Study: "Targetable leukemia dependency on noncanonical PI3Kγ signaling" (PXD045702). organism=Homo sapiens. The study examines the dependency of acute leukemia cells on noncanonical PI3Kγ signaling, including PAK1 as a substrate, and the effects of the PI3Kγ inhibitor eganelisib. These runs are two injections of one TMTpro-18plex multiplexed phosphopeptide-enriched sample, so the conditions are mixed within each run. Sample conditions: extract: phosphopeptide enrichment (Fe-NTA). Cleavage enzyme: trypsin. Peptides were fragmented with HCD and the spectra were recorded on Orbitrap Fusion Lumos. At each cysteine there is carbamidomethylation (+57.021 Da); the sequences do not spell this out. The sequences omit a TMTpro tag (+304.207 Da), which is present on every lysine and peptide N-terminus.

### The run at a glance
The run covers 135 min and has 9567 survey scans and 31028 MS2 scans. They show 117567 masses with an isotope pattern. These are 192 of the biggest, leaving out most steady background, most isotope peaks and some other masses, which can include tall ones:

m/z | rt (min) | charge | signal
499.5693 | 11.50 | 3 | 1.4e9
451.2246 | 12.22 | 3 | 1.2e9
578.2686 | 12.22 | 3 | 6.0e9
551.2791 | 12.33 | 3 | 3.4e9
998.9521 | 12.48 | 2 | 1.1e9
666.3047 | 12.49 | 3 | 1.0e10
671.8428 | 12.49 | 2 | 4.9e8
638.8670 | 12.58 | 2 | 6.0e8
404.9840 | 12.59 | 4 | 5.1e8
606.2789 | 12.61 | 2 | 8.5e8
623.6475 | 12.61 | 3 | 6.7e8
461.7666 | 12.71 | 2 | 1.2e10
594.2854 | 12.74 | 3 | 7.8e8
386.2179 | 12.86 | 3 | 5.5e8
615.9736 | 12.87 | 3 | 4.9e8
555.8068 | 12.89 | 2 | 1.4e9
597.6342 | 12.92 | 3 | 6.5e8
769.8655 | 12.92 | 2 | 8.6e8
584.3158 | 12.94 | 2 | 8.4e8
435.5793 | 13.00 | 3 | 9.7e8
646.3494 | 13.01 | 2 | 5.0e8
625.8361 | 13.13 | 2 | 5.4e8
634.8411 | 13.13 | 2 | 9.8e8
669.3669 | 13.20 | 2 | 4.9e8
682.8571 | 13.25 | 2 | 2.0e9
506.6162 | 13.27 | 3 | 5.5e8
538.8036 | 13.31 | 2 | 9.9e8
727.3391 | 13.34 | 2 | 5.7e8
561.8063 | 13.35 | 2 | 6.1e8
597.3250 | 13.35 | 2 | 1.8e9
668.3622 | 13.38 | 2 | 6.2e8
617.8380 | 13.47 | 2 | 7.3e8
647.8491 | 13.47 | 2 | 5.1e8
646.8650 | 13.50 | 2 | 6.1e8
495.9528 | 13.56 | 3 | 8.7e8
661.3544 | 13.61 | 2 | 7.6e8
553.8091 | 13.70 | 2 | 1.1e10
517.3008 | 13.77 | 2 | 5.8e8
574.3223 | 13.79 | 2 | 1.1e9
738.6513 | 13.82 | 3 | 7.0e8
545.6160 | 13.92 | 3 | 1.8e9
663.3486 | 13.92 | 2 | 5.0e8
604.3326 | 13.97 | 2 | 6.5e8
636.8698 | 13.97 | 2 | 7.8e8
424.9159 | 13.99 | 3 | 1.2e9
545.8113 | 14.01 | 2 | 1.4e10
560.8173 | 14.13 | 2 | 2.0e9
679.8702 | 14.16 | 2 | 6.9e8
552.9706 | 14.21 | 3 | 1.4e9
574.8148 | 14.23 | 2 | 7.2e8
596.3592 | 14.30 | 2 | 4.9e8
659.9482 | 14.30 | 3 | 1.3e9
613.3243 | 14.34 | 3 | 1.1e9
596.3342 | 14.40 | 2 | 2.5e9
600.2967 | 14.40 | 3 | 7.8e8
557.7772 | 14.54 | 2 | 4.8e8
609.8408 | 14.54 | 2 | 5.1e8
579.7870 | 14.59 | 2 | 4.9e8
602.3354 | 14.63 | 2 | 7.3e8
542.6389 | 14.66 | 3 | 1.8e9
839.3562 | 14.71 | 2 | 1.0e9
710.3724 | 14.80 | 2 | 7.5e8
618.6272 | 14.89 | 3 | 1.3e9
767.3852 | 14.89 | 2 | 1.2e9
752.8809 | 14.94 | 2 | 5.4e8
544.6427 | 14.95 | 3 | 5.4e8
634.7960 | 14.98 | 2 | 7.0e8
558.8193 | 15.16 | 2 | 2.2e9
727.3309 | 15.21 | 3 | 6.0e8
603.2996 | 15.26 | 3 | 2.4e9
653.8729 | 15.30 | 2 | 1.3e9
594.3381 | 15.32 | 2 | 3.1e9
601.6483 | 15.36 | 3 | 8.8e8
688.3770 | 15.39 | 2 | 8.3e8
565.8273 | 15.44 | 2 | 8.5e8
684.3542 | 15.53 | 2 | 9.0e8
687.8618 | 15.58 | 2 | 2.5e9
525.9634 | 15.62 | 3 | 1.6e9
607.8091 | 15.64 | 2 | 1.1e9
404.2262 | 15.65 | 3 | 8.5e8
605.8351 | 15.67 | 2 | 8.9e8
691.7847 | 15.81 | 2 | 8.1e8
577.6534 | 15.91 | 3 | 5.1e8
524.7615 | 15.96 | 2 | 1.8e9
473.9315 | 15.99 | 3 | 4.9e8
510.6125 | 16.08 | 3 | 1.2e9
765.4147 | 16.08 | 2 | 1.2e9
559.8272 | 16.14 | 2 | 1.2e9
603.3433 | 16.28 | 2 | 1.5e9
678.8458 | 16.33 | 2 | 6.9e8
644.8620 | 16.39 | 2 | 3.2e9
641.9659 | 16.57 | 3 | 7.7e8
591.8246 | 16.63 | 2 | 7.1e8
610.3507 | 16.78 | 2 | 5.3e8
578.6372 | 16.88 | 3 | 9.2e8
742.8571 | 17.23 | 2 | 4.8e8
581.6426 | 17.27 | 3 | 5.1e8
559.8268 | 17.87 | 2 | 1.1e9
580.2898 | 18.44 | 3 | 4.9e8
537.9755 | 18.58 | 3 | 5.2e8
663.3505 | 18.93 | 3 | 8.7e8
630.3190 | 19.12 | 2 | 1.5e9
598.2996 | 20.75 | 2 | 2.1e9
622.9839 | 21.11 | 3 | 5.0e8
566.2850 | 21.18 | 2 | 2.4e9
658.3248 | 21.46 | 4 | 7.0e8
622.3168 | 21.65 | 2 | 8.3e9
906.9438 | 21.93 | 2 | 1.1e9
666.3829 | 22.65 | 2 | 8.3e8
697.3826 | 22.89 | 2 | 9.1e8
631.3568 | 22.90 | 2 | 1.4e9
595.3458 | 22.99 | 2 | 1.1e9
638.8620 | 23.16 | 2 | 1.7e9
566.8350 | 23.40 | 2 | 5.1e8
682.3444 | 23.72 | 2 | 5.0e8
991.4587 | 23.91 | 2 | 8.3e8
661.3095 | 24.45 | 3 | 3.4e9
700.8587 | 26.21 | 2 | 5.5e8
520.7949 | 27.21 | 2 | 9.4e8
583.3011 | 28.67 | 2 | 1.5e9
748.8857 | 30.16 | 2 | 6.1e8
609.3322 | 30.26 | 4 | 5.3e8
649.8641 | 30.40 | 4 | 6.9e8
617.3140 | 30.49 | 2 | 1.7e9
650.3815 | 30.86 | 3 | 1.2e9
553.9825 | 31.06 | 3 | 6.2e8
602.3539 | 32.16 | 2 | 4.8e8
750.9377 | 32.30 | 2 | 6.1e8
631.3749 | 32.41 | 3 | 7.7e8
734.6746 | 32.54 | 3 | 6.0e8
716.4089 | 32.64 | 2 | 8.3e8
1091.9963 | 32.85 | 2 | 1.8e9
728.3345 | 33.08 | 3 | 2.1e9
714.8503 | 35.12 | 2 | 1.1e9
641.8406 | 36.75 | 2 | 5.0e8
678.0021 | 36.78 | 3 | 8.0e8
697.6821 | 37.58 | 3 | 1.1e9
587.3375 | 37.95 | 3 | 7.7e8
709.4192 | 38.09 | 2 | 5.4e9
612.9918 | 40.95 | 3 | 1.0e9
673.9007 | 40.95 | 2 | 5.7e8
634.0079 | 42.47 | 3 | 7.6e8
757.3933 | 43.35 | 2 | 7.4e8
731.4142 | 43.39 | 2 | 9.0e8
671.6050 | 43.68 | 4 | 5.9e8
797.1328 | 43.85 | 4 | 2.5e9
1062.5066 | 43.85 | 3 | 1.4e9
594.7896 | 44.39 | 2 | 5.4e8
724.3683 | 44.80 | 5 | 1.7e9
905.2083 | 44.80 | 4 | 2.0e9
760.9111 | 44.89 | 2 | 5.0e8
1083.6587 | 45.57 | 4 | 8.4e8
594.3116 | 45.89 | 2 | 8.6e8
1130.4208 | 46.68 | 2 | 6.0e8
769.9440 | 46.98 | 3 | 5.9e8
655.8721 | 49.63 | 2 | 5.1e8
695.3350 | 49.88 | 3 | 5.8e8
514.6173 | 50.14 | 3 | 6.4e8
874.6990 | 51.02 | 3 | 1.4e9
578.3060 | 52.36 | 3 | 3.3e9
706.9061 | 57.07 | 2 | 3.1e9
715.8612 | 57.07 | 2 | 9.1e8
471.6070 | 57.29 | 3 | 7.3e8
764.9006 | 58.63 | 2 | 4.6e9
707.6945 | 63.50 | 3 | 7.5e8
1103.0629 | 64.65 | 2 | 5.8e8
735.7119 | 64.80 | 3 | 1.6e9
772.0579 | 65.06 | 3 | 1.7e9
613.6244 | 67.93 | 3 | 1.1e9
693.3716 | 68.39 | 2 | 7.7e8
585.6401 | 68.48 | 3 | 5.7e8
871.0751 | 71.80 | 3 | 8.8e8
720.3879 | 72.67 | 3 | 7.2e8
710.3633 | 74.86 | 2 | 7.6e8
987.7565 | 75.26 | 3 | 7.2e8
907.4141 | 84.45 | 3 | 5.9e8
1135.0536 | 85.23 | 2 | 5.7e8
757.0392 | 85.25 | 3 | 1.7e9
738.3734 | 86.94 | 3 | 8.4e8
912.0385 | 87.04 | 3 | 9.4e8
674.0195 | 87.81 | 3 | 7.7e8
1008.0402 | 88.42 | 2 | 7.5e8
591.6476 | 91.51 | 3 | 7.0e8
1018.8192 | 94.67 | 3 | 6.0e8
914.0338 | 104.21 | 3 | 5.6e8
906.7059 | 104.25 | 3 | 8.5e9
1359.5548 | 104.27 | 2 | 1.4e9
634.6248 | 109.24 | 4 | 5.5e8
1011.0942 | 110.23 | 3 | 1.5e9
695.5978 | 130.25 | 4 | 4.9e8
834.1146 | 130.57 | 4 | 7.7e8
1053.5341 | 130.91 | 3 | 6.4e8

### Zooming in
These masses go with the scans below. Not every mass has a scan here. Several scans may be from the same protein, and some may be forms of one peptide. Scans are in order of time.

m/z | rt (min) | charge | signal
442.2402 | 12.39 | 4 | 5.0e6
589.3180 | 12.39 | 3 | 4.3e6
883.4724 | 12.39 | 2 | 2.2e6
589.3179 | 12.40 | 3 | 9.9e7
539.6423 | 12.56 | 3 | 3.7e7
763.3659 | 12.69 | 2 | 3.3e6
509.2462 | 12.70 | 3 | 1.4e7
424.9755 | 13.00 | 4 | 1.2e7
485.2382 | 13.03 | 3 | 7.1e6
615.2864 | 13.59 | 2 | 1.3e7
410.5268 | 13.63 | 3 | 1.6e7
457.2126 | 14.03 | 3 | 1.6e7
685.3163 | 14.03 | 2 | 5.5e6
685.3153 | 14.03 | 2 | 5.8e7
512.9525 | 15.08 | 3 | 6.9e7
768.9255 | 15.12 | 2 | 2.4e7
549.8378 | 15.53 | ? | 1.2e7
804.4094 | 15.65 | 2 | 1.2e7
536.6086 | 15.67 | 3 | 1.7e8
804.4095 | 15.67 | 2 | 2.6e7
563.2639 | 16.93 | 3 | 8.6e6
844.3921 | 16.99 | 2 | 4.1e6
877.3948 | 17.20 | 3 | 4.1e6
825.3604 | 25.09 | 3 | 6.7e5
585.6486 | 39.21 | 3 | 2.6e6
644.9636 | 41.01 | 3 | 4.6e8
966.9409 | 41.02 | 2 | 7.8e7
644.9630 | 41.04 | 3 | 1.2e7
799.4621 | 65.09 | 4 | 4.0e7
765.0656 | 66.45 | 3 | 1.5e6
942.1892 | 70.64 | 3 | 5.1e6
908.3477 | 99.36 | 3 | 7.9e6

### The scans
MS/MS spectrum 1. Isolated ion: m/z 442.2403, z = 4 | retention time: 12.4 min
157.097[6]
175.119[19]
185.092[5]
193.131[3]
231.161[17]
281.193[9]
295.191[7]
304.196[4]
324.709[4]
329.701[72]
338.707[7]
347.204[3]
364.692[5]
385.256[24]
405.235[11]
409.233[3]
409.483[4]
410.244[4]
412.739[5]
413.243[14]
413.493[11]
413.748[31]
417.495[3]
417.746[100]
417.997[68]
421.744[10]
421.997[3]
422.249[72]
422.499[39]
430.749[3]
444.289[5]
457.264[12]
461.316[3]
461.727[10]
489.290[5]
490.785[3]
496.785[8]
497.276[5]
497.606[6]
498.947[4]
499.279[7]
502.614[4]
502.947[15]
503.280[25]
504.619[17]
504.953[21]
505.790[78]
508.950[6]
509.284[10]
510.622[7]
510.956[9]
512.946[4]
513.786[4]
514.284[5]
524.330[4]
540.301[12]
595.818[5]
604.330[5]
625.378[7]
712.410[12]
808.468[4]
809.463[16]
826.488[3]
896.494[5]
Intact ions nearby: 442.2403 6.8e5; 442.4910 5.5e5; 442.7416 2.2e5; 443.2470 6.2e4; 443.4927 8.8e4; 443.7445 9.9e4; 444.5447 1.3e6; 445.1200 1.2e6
Proposed peptide: RQS[+79.9663]PSPSTRPIR
Match probability: 99%
Not ruled out: nothing close
Source protein: Serine/arginine repetitive matrix protein 1 (SRRM1, Q8IYB3)
Ion assignments: 157.097 = internal PS-CO, 175.119 = y1, 185.092 = internal PS, 193.131 = y3^2+, 231.161 = b1^2+, 295.191 = b2^2+, 329.701 = b3-H3PO4^2+, 385.256 = y3, 405.235 = y7-NH3^2+, 413.748 = y7^2+, 417.746 = parent-H3PO4^4+, 417.997 = parent-H3PO4^4+ iso1, 421.744 = b5-H3PO4^2+, 457.264 = y8^2+, 461.316 = b1, 461.727 = b5-H2O^2+, 496.785 = y9-H2O^2+, 497.276 = y9-NH3^2+, 505.790 = y9^2+, 513.786 = b7-H3PO4^2+, 524.330 = y4-NH3, 540.301 = y10-H3PO4^2+, 604.330 = y11-H3PO4^2+, 625.378 = y5-NH3, 712.410 = y6-NH3, 809.463 = y7-NH3, 826.488 = y7, 896.494 = y8-NH3

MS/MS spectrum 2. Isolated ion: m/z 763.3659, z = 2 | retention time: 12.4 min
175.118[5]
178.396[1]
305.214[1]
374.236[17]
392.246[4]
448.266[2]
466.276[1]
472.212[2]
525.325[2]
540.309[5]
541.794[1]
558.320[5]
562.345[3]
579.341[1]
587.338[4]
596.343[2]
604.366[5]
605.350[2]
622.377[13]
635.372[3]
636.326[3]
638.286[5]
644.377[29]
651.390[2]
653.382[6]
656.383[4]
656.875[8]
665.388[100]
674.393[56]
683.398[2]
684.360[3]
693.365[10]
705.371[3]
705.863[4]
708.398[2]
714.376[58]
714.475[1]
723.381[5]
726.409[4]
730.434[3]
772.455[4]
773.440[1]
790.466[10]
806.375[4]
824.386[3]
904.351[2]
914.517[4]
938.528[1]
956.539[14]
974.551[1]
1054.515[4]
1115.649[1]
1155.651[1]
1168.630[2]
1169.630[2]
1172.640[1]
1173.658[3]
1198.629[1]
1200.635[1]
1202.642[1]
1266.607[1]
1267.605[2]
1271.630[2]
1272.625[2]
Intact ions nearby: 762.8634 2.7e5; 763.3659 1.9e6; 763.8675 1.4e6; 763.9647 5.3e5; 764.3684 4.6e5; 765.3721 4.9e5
Proposed peptide: S[+79.9663]PS[+79.9663]PAPPPRR
Match probability: 99%
Not ruled out: nothing close
Source protein: Serine/arginine repetitive matrix protein 1 (SRRM1, Q8IYB3)
Ion assignments: 175.118 = y1, 305.214 = whole tag, 448.266 = internal PPPR, 472.212 = b1, 525.325 = y4, 605.350 = y5-NH3, 622.377 = y5, 638.286 = b3-H3PO4, 714.376 = parent-H3PO4^2+, 773.440 = y7-NH3, 790.466 = y7, 806.375 = b5-H3PO4, 904.351 = b5, 956.539 = y9-H3PO4, 1054.515 = y9

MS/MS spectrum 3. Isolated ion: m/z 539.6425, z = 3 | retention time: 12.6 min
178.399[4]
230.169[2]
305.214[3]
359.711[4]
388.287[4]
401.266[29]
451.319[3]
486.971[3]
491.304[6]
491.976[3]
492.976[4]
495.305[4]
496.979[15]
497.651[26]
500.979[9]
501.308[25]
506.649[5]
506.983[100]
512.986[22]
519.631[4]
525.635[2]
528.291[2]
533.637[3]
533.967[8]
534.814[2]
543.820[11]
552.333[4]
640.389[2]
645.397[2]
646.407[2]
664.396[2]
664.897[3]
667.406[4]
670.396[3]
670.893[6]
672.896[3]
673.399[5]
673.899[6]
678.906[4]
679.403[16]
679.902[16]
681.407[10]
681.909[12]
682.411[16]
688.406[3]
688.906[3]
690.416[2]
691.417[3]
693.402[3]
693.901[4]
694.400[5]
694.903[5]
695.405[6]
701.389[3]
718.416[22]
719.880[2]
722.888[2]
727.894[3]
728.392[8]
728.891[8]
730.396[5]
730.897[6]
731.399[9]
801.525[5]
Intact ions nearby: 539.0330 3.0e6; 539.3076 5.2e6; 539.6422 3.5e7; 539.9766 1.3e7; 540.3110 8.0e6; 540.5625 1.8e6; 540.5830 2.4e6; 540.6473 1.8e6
Proposed peptide: RTSS[+79.9663]PPRK
Match probability: 75%
Not ruled out: RTS[+79.9663]SPPRK 5%; RT[+79.9663]SSPPRK 5%
The site of the modification is ambiguous.
Source protein: Serine/arginine repetitive matrix protein 1 (SRRM1, Q8IYB3)
Ion assignments for the leading candidate: 305.214 = whole tag, 359.711 = b4-H3PO4^2+, 401.266 = y4^2+, 451.319 = y1, 506.983 = parent-H3PO4^3+, 528.291 = y6^2+, 533.637 = parent-H2O^3+, 533.967 = parent-NH3^3+, 534.814 = b7-H3PO4^2+, 718.416 = b4-H3PO4, 801.525 = y4

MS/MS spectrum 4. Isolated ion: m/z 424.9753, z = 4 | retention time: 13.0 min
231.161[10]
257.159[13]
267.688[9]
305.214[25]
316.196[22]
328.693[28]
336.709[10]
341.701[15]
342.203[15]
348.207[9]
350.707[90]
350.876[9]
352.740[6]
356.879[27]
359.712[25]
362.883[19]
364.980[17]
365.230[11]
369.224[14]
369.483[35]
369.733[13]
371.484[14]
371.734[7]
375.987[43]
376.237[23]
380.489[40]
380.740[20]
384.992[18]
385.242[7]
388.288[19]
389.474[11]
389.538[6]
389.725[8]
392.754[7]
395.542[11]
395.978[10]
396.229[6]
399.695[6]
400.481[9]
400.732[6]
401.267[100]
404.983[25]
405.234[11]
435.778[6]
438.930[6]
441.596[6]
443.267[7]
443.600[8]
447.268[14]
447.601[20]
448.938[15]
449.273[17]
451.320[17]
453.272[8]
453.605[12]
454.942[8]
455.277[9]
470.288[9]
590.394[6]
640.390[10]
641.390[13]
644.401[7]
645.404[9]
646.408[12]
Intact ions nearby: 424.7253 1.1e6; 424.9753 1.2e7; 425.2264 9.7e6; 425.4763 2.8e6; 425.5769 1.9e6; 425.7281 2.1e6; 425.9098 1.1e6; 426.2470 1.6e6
Proposed peptide: RTS[+79.9663]S[+79.9663]PPRK
Match probability: 75%
Not ruled out: RT[+79.9663]SS[+79.9663]PPRK 20%
The site of the modification is ambiguous.
Source protein: Serine/arginine repetitive matrix protein 1 (SRRM1, Q8IYB3)
Ion assignments for the leading candidate: 231.161 = b1^2+, 305.214 = whole tag, 316.196 = b3-H3PO4^2+, 352.740 = y3^2+, 392.754 = y4-NH3^2+, 399.695 = b4-H3PO4^2+, 400.481 = parent-H3PO4^4+, 400.732 = parent-H3PO4^4+ iso1, 401.267 = y4^2+, 435.778 = y5-H3PO4^2+, 451.320 = y1, 590.394 = y2-NH3

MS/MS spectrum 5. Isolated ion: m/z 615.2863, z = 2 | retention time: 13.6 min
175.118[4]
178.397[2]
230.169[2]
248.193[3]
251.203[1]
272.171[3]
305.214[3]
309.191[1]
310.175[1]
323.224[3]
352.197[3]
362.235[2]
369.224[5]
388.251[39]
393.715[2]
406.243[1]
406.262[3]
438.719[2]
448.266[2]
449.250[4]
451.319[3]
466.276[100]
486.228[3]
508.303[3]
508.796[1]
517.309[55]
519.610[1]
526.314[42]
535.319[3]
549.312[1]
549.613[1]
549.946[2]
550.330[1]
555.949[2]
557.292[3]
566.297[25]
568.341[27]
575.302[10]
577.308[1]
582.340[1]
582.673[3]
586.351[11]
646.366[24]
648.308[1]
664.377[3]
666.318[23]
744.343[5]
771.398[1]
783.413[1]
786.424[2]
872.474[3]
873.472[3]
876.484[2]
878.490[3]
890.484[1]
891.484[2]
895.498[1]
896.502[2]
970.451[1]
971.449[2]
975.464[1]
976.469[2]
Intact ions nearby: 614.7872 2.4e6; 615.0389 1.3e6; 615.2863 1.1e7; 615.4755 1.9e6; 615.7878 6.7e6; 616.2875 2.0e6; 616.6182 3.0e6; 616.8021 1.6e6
Proposed peptide: T[+79.9663]PT[+79.9663]PPPR
Match probability: 99%
Not ruled out: nothing close
Source protein: Serine/arginine repetitive matrix protein 1 (SRRM1, Q8IYB3)
Ion assignments: 175.118 = y1, 272.171 = y2, 305.214 = whole tag, 352.197 = y3-NH3, 369.224 = y3, 448.266 = y4-H2O, 449.250 = y4-NH3, 466.276 = y4, 486.228 = b1, 549.312 = y5-H3PO4, 566.297 = parent-H3PO4^2+, 646.366 = y6-H3PO4, 666.318 = b3-H3PO4, 744.343 = y6

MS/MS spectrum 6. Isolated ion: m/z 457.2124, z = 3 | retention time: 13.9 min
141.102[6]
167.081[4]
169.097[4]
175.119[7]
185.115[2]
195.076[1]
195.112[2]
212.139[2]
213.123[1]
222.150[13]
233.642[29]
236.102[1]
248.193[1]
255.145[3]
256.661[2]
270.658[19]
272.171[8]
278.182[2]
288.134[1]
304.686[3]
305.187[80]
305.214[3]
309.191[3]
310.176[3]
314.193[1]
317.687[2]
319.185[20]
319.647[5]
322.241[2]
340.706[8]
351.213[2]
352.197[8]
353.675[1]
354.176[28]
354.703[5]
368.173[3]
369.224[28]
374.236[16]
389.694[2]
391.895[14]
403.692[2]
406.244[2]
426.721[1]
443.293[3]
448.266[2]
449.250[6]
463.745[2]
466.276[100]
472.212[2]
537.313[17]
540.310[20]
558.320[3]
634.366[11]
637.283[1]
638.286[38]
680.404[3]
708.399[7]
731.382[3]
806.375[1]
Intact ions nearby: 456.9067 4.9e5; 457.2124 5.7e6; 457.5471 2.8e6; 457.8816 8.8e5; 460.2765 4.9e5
Relative to scan 2, this peptide measures about 156.10 Da lighter. Recurring here: that scan's b1 and y1. Moved by the same mass: scan 2's y4 to 369.224 (y3 here), y5 to 466.276 (y4 here), y7 to 634.366 (y6 here).
Proposed peptide: S[+79.9663]PS[+79.9663]PAPPPR
Match probability: 99%
Not ruled out: nothing close
Source protein: Serine/arginine repetitive matrix protein 1 (SRRM1, Q8IYB3)
Ion assignments: 141.102 = internal PA-CO, 169.097 = internal PA, 175.119 = y1, 185.115 = y3^2+, 195.112 = internal PP, 233.642 = y4^2+, 255.145 = y2-NH3, 272.171 = y2, 305.214 = whole tag, 317.687 = y6^2+, 351.213 = y3-H2O, 352.197 = y3-NH3, 369.224 = y3, 448.266 = y4-H2O, 449.250 = y4-NH3, 466.276 = y4, 472.212 = b1, 537.313 = y5, 634.366 = y6, 638.286 = b3-H3PO4, 806.375 = b5-H3PO4

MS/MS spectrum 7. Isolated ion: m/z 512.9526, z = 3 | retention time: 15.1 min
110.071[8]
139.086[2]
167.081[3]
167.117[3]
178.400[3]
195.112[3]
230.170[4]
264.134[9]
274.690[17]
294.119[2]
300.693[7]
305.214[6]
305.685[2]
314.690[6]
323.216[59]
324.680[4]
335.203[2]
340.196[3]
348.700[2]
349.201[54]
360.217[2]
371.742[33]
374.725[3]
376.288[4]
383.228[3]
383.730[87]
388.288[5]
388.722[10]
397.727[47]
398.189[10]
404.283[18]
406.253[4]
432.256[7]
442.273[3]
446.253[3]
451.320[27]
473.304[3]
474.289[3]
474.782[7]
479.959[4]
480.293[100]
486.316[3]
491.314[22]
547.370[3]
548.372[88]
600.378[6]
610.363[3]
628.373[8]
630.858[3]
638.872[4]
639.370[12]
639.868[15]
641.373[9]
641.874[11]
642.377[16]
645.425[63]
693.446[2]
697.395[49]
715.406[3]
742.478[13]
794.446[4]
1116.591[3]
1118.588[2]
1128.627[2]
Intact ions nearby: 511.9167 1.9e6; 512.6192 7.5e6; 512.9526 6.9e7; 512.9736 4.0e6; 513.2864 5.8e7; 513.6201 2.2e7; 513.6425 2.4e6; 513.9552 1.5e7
Proposed peptide: VSHS[+79.9663]PPPK
Match probability: 99%
Not ruled out: nothing close
Source protein: Serine/arginine repetitive matrix protein 1 (SRRM1, Q8IYB3)
Ion assignments: 110.071 = immonium H, 167.117 = internal PP-CO, 195.112 = internal PP, 274.690 = y2^2+, 305.214 = whole tag, 305.685 = b3-H2O^2+, 314.690 = b3^2+, 323.216 = y3^2+, 349.201 = b4-H3PO4^2+, 371.742 = y4^2+, 376.288 = a1, 397.727 = b5-H3PO4^2+, 398.189 = b4^2+, 404.283 = b1, 406.253 = y5-H3PO4^2+, 446.253 = b6-H3PO4^2+, 451.320 = y1, 473.304 = b2-H2O, 474.782 = y6-H3PO4^2+, 480.293 = parent-H3PO4^3+, 491.314 = b2, 548.372 = y2, 600.378 = a3, 610.363 = b3-H2O, 628.373 = b3, 645.425 = y3, 697.395 = b4-H3PO4, 742.478 = y4, 794.446 = b5-H3PO4

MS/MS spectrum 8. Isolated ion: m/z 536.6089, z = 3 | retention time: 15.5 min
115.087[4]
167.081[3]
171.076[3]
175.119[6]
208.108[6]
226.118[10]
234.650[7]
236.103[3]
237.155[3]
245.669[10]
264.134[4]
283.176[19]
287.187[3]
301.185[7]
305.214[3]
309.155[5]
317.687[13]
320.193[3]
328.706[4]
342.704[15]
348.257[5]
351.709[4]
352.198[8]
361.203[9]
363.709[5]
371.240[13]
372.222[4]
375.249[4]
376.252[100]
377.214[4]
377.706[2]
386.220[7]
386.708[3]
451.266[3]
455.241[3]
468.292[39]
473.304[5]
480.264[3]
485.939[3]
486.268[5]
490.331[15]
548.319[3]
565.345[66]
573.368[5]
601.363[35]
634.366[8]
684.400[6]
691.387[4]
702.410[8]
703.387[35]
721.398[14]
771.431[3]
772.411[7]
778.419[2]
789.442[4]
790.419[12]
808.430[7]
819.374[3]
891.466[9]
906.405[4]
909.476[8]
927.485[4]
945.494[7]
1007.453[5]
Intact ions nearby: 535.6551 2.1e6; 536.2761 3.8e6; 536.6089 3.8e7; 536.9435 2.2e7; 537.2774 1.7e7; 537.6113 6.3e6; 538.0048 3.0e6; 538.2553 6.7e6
Proposed peptide: APQTSSS[+79.9663]PPPVR
Match probability: 99%
Not ruled out: nothing close
Source protein: Serine/arginine repetitive matrix protein 1 (SRRM1, Q8IYB3)
Ion assignments: 175.119 = y1, 226.118 = internal PQ, 234.650 = y4^2+, 283.176 = y5^2+, 305.214 = whole tag, 317.687 = y6-H3PO4^2+, 348.257 = a1, 361.203 = y7-H3PO4^2+, 371.240 = y3, 376.252 = b1, 451.266 = y4-NH3, 455.241 = y9-H3PO4^2+, 468.292 = y4, 473.304 = b2, 548.319 = y5-NH3, 565.345 = y5, 573.368 = a3, 601.363 = b3, 634.366 = y6-H3PO4, 684.400 = b4-H2O, 702.410 = b4, 721.398 = y7-H3PO4, 771.431 = b5-H2O, 772.411 = b5-NH3, 789.442 = b5, 808.430 = y8-H3PO4, 819.374 = y7, 906.405 = y8, 909.476 = y9-H3PO4, 945.494 = b7-H3PO4, 1007.453 = y9

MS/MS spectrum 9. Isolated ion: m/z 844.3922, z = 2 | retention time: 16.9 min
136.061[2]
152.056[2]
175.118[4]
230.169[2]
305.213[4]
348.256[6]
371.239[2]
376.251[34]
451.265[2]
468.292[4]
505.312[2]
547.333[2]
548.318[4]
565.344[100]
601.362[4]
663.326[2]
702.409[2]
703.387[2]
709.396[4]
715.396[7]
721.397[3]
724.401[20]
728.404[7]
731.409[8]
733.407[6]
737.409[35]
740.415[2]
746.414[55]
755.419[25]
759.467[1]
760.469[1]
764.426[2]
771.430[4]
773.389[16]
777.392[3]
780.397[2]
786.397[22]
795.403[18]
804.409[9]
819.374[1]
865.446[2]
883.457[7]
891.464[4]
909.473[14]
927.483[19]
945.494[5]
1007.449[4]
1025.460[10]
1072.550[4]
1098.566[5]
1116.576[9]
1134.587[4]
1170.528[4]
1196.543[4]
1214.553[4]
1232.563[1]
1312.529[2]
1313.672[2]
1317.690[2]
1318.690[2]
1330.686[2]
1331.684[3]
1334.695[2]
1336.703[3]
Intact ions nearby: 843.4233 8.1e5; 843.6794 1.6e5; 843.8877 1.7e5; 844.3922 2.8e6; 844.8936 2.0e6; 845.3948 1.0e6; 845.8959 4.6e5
Compared with scan 8, this peptide measures about 79.96 Da heavier. The peaks in common include that scan's b1, b3, b4, y1, y3, y4, y5 and y7.
Proposed peptide: APQTS[+79.9663]SS[+79.9663]PPPVR
Match probability: 90%
Not ruled out: APQTS[+79.9663]S[+79.9663]SPPPVR 10%
The site of the modification is ambiguous.
Source protein: Serine/arginine repetitive matrix protein 1 (SRRM1, Q8IYB3)
Ion assignments for the leading candidate: 175.118 = y1, 305.213 = whole tag, 348.256 = a1, 371.239 = y3, 376.251 = b1, 451.265 = y4-NH3, 468.292 = y4, 548.318 = y5-NH3, 565.344 = y5, 601.362 = b3, 702.409 = b4, 721.397 = y7-H3PO4, 771.430 = b5-H3PO4, 795.403 = parent-H3PO4^2+, 819.374 = y7, 1025.460 = b7-H3PO4, 1214.553 = y11-H3PO4, 1312.529 = y11

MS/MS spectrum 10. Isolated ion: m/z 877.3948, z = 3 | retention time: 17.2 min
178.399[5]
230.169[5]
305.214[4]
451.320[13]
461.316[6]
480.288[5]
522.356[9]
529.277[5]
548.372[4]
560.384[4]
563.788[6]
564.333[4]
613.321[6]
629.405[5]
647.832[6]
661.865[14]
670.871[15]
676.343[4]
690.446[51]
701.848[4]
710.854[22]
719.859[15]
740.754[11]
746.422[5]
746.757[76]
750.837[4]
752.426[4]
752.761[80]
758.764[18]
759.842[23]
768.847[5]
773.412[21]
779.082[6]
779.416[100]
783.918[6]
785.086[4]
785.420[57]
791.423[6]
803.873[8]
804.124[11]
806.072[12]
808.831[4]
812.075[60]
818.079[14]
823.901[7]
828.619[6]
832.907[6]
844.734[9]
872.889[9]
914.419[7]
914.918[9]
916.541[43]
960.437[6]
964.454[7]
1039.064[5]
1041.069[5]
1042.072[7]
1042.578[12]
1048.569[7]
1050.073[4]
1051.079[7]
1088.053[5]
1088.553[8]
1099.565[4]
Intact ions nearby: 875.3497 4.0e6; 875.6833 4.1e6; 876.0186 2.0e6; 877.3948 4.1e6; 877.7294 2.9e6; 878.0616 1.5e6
Proposed peptide: RVS[+79.9663]SSRS[+79.9663]VS[+79.9663]GS[+79.9663]PEPAAK
Match probability: 45%
Not ruled out: RVSS[+79.9663]SRS[+79.9663]VS[+79.9663]GS[+79.9663]PEPAAK 30%; RVSSS[+79.9663]RS[+79.9663]VS[+79.9663]GS[+79.9663]PEPAAK 20%
The site of the modification is ambiguous.
Source protein: Serine/arginine repetitive matrix protein 1 (SRRM1, Q8IYB3)
Ion assignments for the leading candidate: 305.214 = whole tag, 451.320 = y1, 461.316 = b1, 480.288 = b6-H3PO4^2+, 522.356 = y2, 529.277 = b6^2+, 560.384 = b2, 563.788 = b7-H3PO4^2+, 613.321 = b8-H3PO4^2+, 629.405 = b3-H3PO4, 690.446 = y4, 808.831 = b11-H3PO4^2+, 844.734 = parent-H3PO4^3+, 916.541 = y6, 1042.578 = y8-H3PO4

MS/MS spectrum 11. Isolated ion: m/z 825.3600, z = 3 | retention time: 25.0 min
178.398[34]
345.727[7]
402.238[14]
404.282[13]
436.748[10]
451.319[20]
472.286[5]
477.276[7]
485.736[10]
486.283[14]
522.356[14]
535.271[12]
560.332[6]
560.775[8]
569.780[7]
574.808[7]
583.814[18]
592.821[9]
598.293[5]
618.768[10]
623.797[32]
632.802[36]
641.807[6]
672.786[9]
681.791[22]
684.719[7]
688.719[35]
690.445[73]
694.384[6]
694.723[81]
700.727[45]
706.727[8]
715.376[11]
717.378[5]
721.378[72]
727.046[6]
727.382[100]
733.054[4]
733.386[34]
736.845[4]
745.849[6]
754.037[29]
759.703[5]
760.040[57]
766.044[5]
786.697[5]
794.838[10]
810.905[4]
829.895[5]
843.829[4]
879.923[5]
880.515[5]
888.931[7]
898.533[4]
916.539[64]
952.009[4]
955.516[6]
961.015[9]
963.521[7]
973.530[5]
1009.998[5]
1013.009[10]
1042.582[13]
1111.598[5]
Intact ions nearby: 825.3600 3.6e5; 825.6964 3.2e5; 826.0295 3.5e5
Proposed peptide: VSS[+79.9663]SRS[+79.9663]VS[+79.9663]GS[+79.9663]PEPAAK
Match probability: 40%
Not ruled out: VSSS[+79.9663]RS[+79.9663]VS[+79.9663]GS[+79.9663]PEPAAK 25%; VS[+79.9663]SSRS[+79.9663]VS[+79.9663]GS[+79.9663]PEPAAK 25%
The site of the modification is ambiguous.
Source protein: Serine/arginine repetitive matrix protein 1 (SRRM1, Q8IYB3)
Ion assignments for the leading candidate: 345.727 = y4^2+, 402.238 = b5-H3PO4^2+, 404.282 = b1, 451.319 = y1, 485.736 = b6-H3PO4^2+, 522.356 = y2, 535.271 = b7-H3PO4^2+, 560.332 = b3-H3PO4, 618.768 = b8-H3PO4^2+, 690.445 = y4, 843.829 = b12-H3PO4^2+, 898.533 = y6-H2O, 916.539 = y6, 1042.582 = y8-H3PO4

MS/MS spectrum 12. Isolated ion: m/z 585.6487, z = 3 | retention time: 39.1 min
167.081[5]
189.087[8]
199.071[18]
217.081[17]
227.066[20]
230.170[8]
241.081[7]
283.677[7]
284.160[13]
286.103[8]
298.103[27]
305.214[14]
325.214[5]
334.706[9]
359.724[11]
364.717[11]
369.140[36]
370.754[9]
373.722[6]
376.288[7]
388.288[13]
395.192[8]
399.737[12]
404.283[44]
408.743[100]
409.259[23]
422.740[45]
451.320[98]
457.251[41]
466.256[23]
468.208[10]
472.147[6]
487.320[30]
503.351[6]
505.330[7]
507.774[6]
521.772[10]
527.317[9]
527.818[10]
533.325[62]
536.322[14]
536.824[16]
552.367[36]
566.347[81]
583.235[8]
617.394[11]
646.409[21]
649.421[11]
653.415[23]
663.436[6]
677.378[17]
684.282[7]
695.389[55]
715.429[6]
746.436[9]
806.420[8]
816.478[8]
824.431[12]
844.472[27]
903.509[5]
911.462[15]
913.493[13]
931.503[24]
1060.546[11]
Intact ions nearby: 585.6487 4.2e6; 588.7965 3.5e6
Proposed peptide: VELS[-18.0106]ESEEDK
Match probability: 85%
Not ruled out: VELSE[-18.0106]SEEDK 5%
The site of the modification is ambiguous.
Source protein: Serine/arginine repetitive matrix protein 1 (SRRM1, Q8IYB3)
Ion assignments for the leading candidate: 189.087 = internal ES-CO, 199.071 = internal S[-18.0106]E, 217.081 = internal ES, 283.677 = y2^2+, 286.103 = internal S[-18.0106]ES, 305.214 = whole tag, 376.288 = a1, 404.283 = b1, 451.320 = y1, 505.330 = a2, 533.325 = b2, 566.347 = y2, 646.409 = b3, 677.378 = y3-H2O, 695.389 = y3, 715.429 = b4, 806.420 = y4-H2O, 816.478 = a5, 824.431 = y4, 844.472 = b5, 903.509 = a6, 911.462 = y5, 913.493 = b6-H2O, 931.503 = b6, 1060.546 = b7

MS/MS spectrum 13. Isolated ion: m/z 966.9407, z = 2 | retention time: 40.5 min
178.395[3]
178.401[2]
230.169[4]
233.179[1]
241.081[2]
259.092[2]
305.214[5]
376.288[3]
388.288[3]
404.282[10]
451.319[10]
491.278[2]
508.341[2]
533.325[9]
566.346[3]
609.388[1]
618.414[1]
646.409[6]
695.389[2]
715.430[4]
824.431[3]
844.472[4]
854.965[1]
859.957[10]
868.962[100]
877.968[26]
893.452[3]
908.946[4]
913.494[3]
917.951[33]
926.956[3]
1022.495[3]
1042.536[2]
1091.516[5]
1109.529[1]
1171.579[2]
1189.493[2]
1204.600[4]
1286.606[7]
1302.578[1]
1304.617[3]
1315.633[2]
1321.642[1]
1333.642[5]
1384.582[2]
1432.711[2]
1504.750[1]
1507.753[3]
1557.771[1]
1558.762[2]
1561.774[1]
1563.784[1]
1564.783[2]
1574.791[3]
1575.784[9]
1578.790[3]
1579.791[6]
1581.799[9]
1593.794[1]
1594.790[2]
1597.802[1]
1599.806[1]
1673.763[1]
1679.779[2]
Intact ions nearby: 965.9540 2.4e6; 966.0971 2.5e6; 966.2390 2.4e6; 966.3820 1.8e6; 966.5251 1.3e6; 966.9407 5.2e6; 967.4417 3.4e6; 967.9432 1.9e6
Relative to scan 12, the neutral mass is about 177.94 Da heavier. The peaks in common include that scan's b1, b2, b3, y1, y2, y3 and y4.
Proposed peptide: VELS[+79.9663]ES[+79.9663]EEDK
Match probability: 99%
Not ruled out: nothing close
Source protein: Serine/arginine repetitive matrix protein 1 (SRRM1, Q8IYB3)
Ion assignments: 305.214 = whole tag, 376.288 = a1, 404.282 = b1, 451.319 = y1, 533.325 = b2, 566.346 = y2, 618.414 = a3, 646.409 = b3, 695.389 = y3, 715.430 = b4-H3PO4, 824.431 = y4, 844.472 = b5-H3PO4, 893.452 = y5-H3PO4, 917.951 = parent-H3PO4^2+, 1022.495 = y6-H3PO4, 1189.493 = y7-H3PO4, 1302.578 = y8-H3PO4, 1384.582 = b9-H3PO4

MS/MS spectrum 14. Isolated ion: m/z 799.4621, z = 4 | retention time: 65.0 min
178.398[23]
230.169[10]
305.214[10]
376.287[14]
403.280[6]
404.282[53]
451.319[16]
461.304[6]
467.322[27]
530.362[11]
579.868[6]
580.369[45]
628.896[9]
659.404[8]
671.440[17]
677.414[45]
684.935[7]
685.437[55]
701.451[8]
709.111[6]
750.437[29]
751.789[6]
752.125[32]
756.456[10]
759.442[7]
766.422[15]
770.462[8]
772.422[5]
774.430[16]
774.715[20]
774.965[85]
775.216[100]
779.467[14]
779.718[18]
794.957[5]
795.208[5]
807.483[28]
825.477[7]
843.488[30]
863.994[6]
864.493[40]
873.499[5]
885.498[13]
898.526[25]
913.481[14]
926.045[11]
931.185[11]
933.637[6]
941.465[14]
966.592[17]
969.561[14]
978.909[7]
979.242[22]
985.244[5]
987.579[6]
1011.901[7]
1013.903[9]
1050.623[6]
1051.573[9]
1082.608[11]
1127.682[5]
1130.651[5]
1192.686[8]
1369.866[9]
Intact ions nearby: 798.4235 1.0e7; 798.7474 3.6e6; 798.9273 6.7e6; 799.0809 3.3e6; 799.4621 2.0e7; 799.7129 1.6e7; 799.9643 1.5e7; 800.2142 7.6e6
Proposed peptide: VPKPEPIPEPKEPS[+79.9663]PEK
Match probability: 99%
Not ruled out: nothing close
Source protein: Serine/arginine repetitive matrix protein 1 (SRRM1, Q8IYB3)
Ion assignments: 305.214 = whole tag, 376.287 = a1, 404.282 = b1, 451.319 = y1, 467.322 = b3^2+, 530.362 = internal PK, 628.896 = b6^2+, 659.404 = y3-H2O, 677.414 = y3, 685.437 = b7^2+, 709.111 = b11^3+, 752.125 = b12^3+, 756.456 = internal PKPE, 774.965 = parent-H3PO4^4+, 775.216 = parent-H3PO4^4+ iso1, 794.957 = parent-H2O^4+, 795.208 = parent-NH3^4+, 843.488 = y5-H3PO4, 864.493 = y10-H3PO4^2+, 885.498 = internal PEPKE, 913.481 = y10^2+, 931.185 = y16^3+, 933.637 = b3, 941.465 = y5, 966.592 = internal PKPEPI, 969.561 = y12-H3PO4^2+, 1082.608 = y14-H3PO4^2+, 1127.682 = b12^2+, 1369.866 = b7

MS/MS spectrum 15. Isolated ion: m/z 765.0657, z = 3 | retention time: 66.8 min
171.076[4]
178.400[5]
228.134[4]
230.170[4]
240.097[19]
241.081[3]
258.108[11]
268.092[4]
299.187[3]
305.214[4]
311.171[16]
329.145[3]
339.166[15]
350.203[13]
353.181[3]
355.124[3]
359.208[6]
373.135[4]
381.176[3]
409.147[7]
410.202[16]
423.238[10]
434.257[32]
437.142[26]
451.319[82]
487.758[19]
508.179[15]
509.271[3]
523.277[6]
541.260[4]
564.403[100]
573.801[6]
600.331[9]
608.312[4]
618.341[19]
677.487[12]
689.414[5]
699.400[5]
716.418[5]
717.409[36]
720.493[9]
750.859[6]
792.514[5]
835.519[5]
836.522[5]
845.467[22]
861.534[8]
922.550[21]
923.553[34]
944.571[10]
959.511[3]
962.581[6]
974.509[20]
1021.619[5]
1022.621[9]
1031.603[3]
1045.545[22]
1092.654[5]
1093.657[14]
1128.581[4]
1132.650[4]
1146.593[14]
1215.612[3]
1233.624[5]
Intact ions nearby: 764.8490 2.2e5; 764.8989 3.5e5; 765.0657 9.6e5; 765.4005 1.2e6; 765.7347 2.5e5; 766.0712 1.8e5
Proposed peptide: EPSVQEATSTS[+79.9663]DILK
Match probability: 98%
Not ruled out: nothing close
Source protein: Serine/arginine repetitive matrix protein 1 (SRRM1, Q8IYB3)
Ion assignments: 228.134 = internal VQ, 240.097 = internal QE-H2O, 258.108 = internal QE, 305.214 = whole tag, 329.145 = internal QEA, 434.257 = b1, 451.319 = y1, 541.260 = internal PSVQE, 564.403 = y2, 600.331 = b3-H2O, 618.341 = b3, 677.487 = y3, 689.414 = a4, 699.400 = b4-H2O, 717.409 = b4, 792.514 = y4, 845.467 = b5, 861.534 = y5-H3PO4, 959.511 = y5, 962.581 = y6-H3PO4, 974.509 = b6, 1045.545 = b7, 1128.581 = b8-H2O, 1146.593 = b8, 1215.612 = b9-H2O, 1233.624 = b9

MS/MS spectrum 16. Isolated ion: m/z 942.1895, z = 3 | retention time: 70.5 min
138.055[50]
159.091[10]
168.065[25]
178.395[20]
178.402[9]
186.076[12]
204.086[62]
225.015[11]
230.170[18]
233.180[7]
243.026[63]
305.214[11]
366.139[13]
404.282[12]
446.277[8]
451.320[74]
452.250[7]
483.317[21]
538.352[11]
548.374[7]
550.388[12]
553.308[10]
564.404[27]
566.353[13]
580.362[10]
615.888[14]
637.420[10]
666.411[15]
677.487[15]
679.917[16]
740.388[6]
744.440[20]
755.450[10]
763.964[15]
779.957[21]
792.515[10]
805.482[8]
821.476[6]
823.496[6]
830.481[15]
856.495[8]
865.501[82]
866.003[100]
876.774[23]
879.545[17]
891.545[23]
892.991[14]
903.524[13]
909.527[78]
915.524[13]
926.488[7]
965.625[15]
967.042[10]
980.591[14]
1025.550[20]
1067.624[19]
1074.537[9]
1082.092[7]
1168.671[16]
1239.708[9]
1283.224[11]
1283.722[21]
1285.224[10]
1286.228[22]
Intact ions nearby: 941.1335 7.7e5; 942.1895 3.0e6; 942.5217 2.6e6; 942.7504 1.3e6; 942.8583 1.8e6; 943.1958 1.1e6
Against scan 15, this peptide measures about 531.37 Da heavier. Recurring here: that scan's y1, y2, y3 and y4. Shifted by that mass: scan 15's b1 to 965.625 (b3 here).
Proposed peptide: VKEPS[+79.9663]VQEATSTSDILK
Match probability: 99%
Not ruled out: nothing close
Source protein: Serine/arginine repetitive matrix protein 1 (SRRM1, Q8IYB3)
Ion assignments: 305.214 = whole tag, 404.282 = b1, 451.320 = y1, 483.317 = b3^2+, 564.404 = y2, 566.353 = b5-H3PO4^2+, 615.888 = b6-H3PO4^2+, 677.487 = y3, 679.917 = b7-H3PO4^2+, 740.388 = y11-NH3^2+, 744.440 = b8-H3PO4^2+, 779.957 = b9-H3PO4^2+, 792.515 = y4, 830.481 = b10-H3PO4^2+, 879.545 = y5, 909.527 = parent-H3PO4^3+, 965.625 = b3, 980.591 = y6, 1025.550 = b14-H3PO4^2+, 1067.624 = y7, 1074.537 = b14^2+, 1082.092 = b15-H3PO4^2+, 1168.671 = y8, 1239.708 = y9

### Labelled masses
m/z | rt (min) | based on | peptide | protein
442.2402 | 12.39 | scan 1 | RQS[+79.9663]PSPSTRPIR | SRRM1
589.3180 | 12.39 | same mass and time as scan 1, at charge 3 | RQS[+79.9663]PSPSTRPIR | SRRM1
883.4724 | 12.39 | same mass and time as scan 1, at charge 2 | RQS[+79.9663]PSPSTRPIR | SRRM1
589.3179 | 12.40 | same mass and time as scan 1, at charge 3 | RQS[+79.9663]PSPSTRPIR | SRRM1
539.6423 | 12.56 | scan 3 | RTSS[+79.9663]PPRK (site uncertain) | SRRM1
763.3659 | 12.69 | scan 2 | S[+79.9663]PS[+79.9663]PAPPPRR | SRRM1
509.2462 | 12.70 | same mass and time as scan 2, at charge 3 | S[+79.9663]PS[+79.9663]PAPPPRR | SRRM1
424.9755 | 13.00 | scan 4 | RTS[+79.9663]S[+79.9663]PPRK (site uncertain) | SRRM1
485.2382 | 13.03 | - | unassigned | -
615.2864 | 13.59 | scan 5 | T[+79.9663]PT[+79.9663]PPPR | SRRM1
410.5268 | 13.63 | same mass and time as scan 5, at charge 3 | T[+79.9663]PT[+79.9663]PPPR | SRRM1
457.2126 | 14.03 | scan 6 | S[+79.9663]PS[+79.9663]PAPPPR | SRRM1
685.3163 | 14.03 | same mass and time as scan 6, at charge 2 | S[+79.9663]PS[+79.9663]PAPPPR | SRRM1
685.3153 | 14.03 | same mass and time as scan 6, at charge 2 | S[+79.9663]PS[+79.9663]PAPPPR | SRRM1
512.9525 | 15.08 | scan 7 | VSHS[+79.9663]PPPK | SRRM1
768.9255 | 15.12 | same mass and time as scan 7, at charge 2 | VSHS[+79.9663]PPPK | SRRM1
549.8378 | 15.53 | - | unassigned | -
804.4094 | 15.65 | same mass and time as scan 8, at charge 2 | APQTSSS[+79.9663]PPPVR | SRRM1
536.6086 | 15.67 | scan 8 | APQTSSS[+79.9663]PPPVR | SRRM1
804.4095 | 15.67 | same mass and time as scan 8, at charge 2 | APQTSSS[+79.9663]PPPVR | SRRM1
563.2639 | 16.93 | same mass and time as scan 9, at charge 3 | APQTS[+79.9663]SS[+79.9663]PPPVR (site uncertain) | SRRM1
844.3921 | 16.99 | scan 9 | APQTS[+79.9663]SS[+79.9663]PPPVR (site uncertain) | SRRM1
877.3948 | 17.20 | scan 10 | RVS[+79.9663]SSRS[+79.9663]VS[+79.9663]GS[+79.9663]PEPAAK (site uncertain) | SRRM1
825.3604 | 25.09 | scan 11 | VSS[+79.9663]SRS[+79.9663]VS[+79.9663]GS[+79.9663]PEPAAK (site uncertain) | SRRM1
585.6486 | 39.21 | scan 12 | VELS[-18.0106]ESEEDK (site uncertain) | SRRM1
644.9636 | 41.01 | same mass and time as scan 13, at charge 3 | VELS[+79.9663]ES[+79.9663]EEDK | SRRM1
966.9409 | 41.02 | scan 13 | VELS[+79.9663]ES[+79.9663]EEDK | SRRM1
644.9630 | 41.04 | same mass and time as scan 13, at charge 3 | VELS[+79.9663]ES[+79.9663]EEDK | SRRM1
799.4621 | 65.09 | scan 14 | VPKPEPIPEPKEPS[+79.9663]PEK | SRRM1
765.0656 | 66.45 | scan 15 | EPSVQEATSTS[+79.9663]DILK | SRRM1
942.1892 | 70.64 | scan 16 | VKEPS[+79.9663]VQEATSTSDILK | SRRM1
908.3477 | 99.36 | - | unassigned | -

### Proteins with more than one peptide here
- Scans 1, 2, 3, 4, 5, 6, 7, 8, 9, 10, 11, 12, 13, 14, 15 and 16: 13 peptides of Serine/arginine repetitive matrix protein 1 (SRRM1, Q8IYB3). These scans cover residues 230-263, 377-384, 460-469, 560-569, 572-578, 635-642, 690-701, 711-722 and 746-762 of its 904 residues.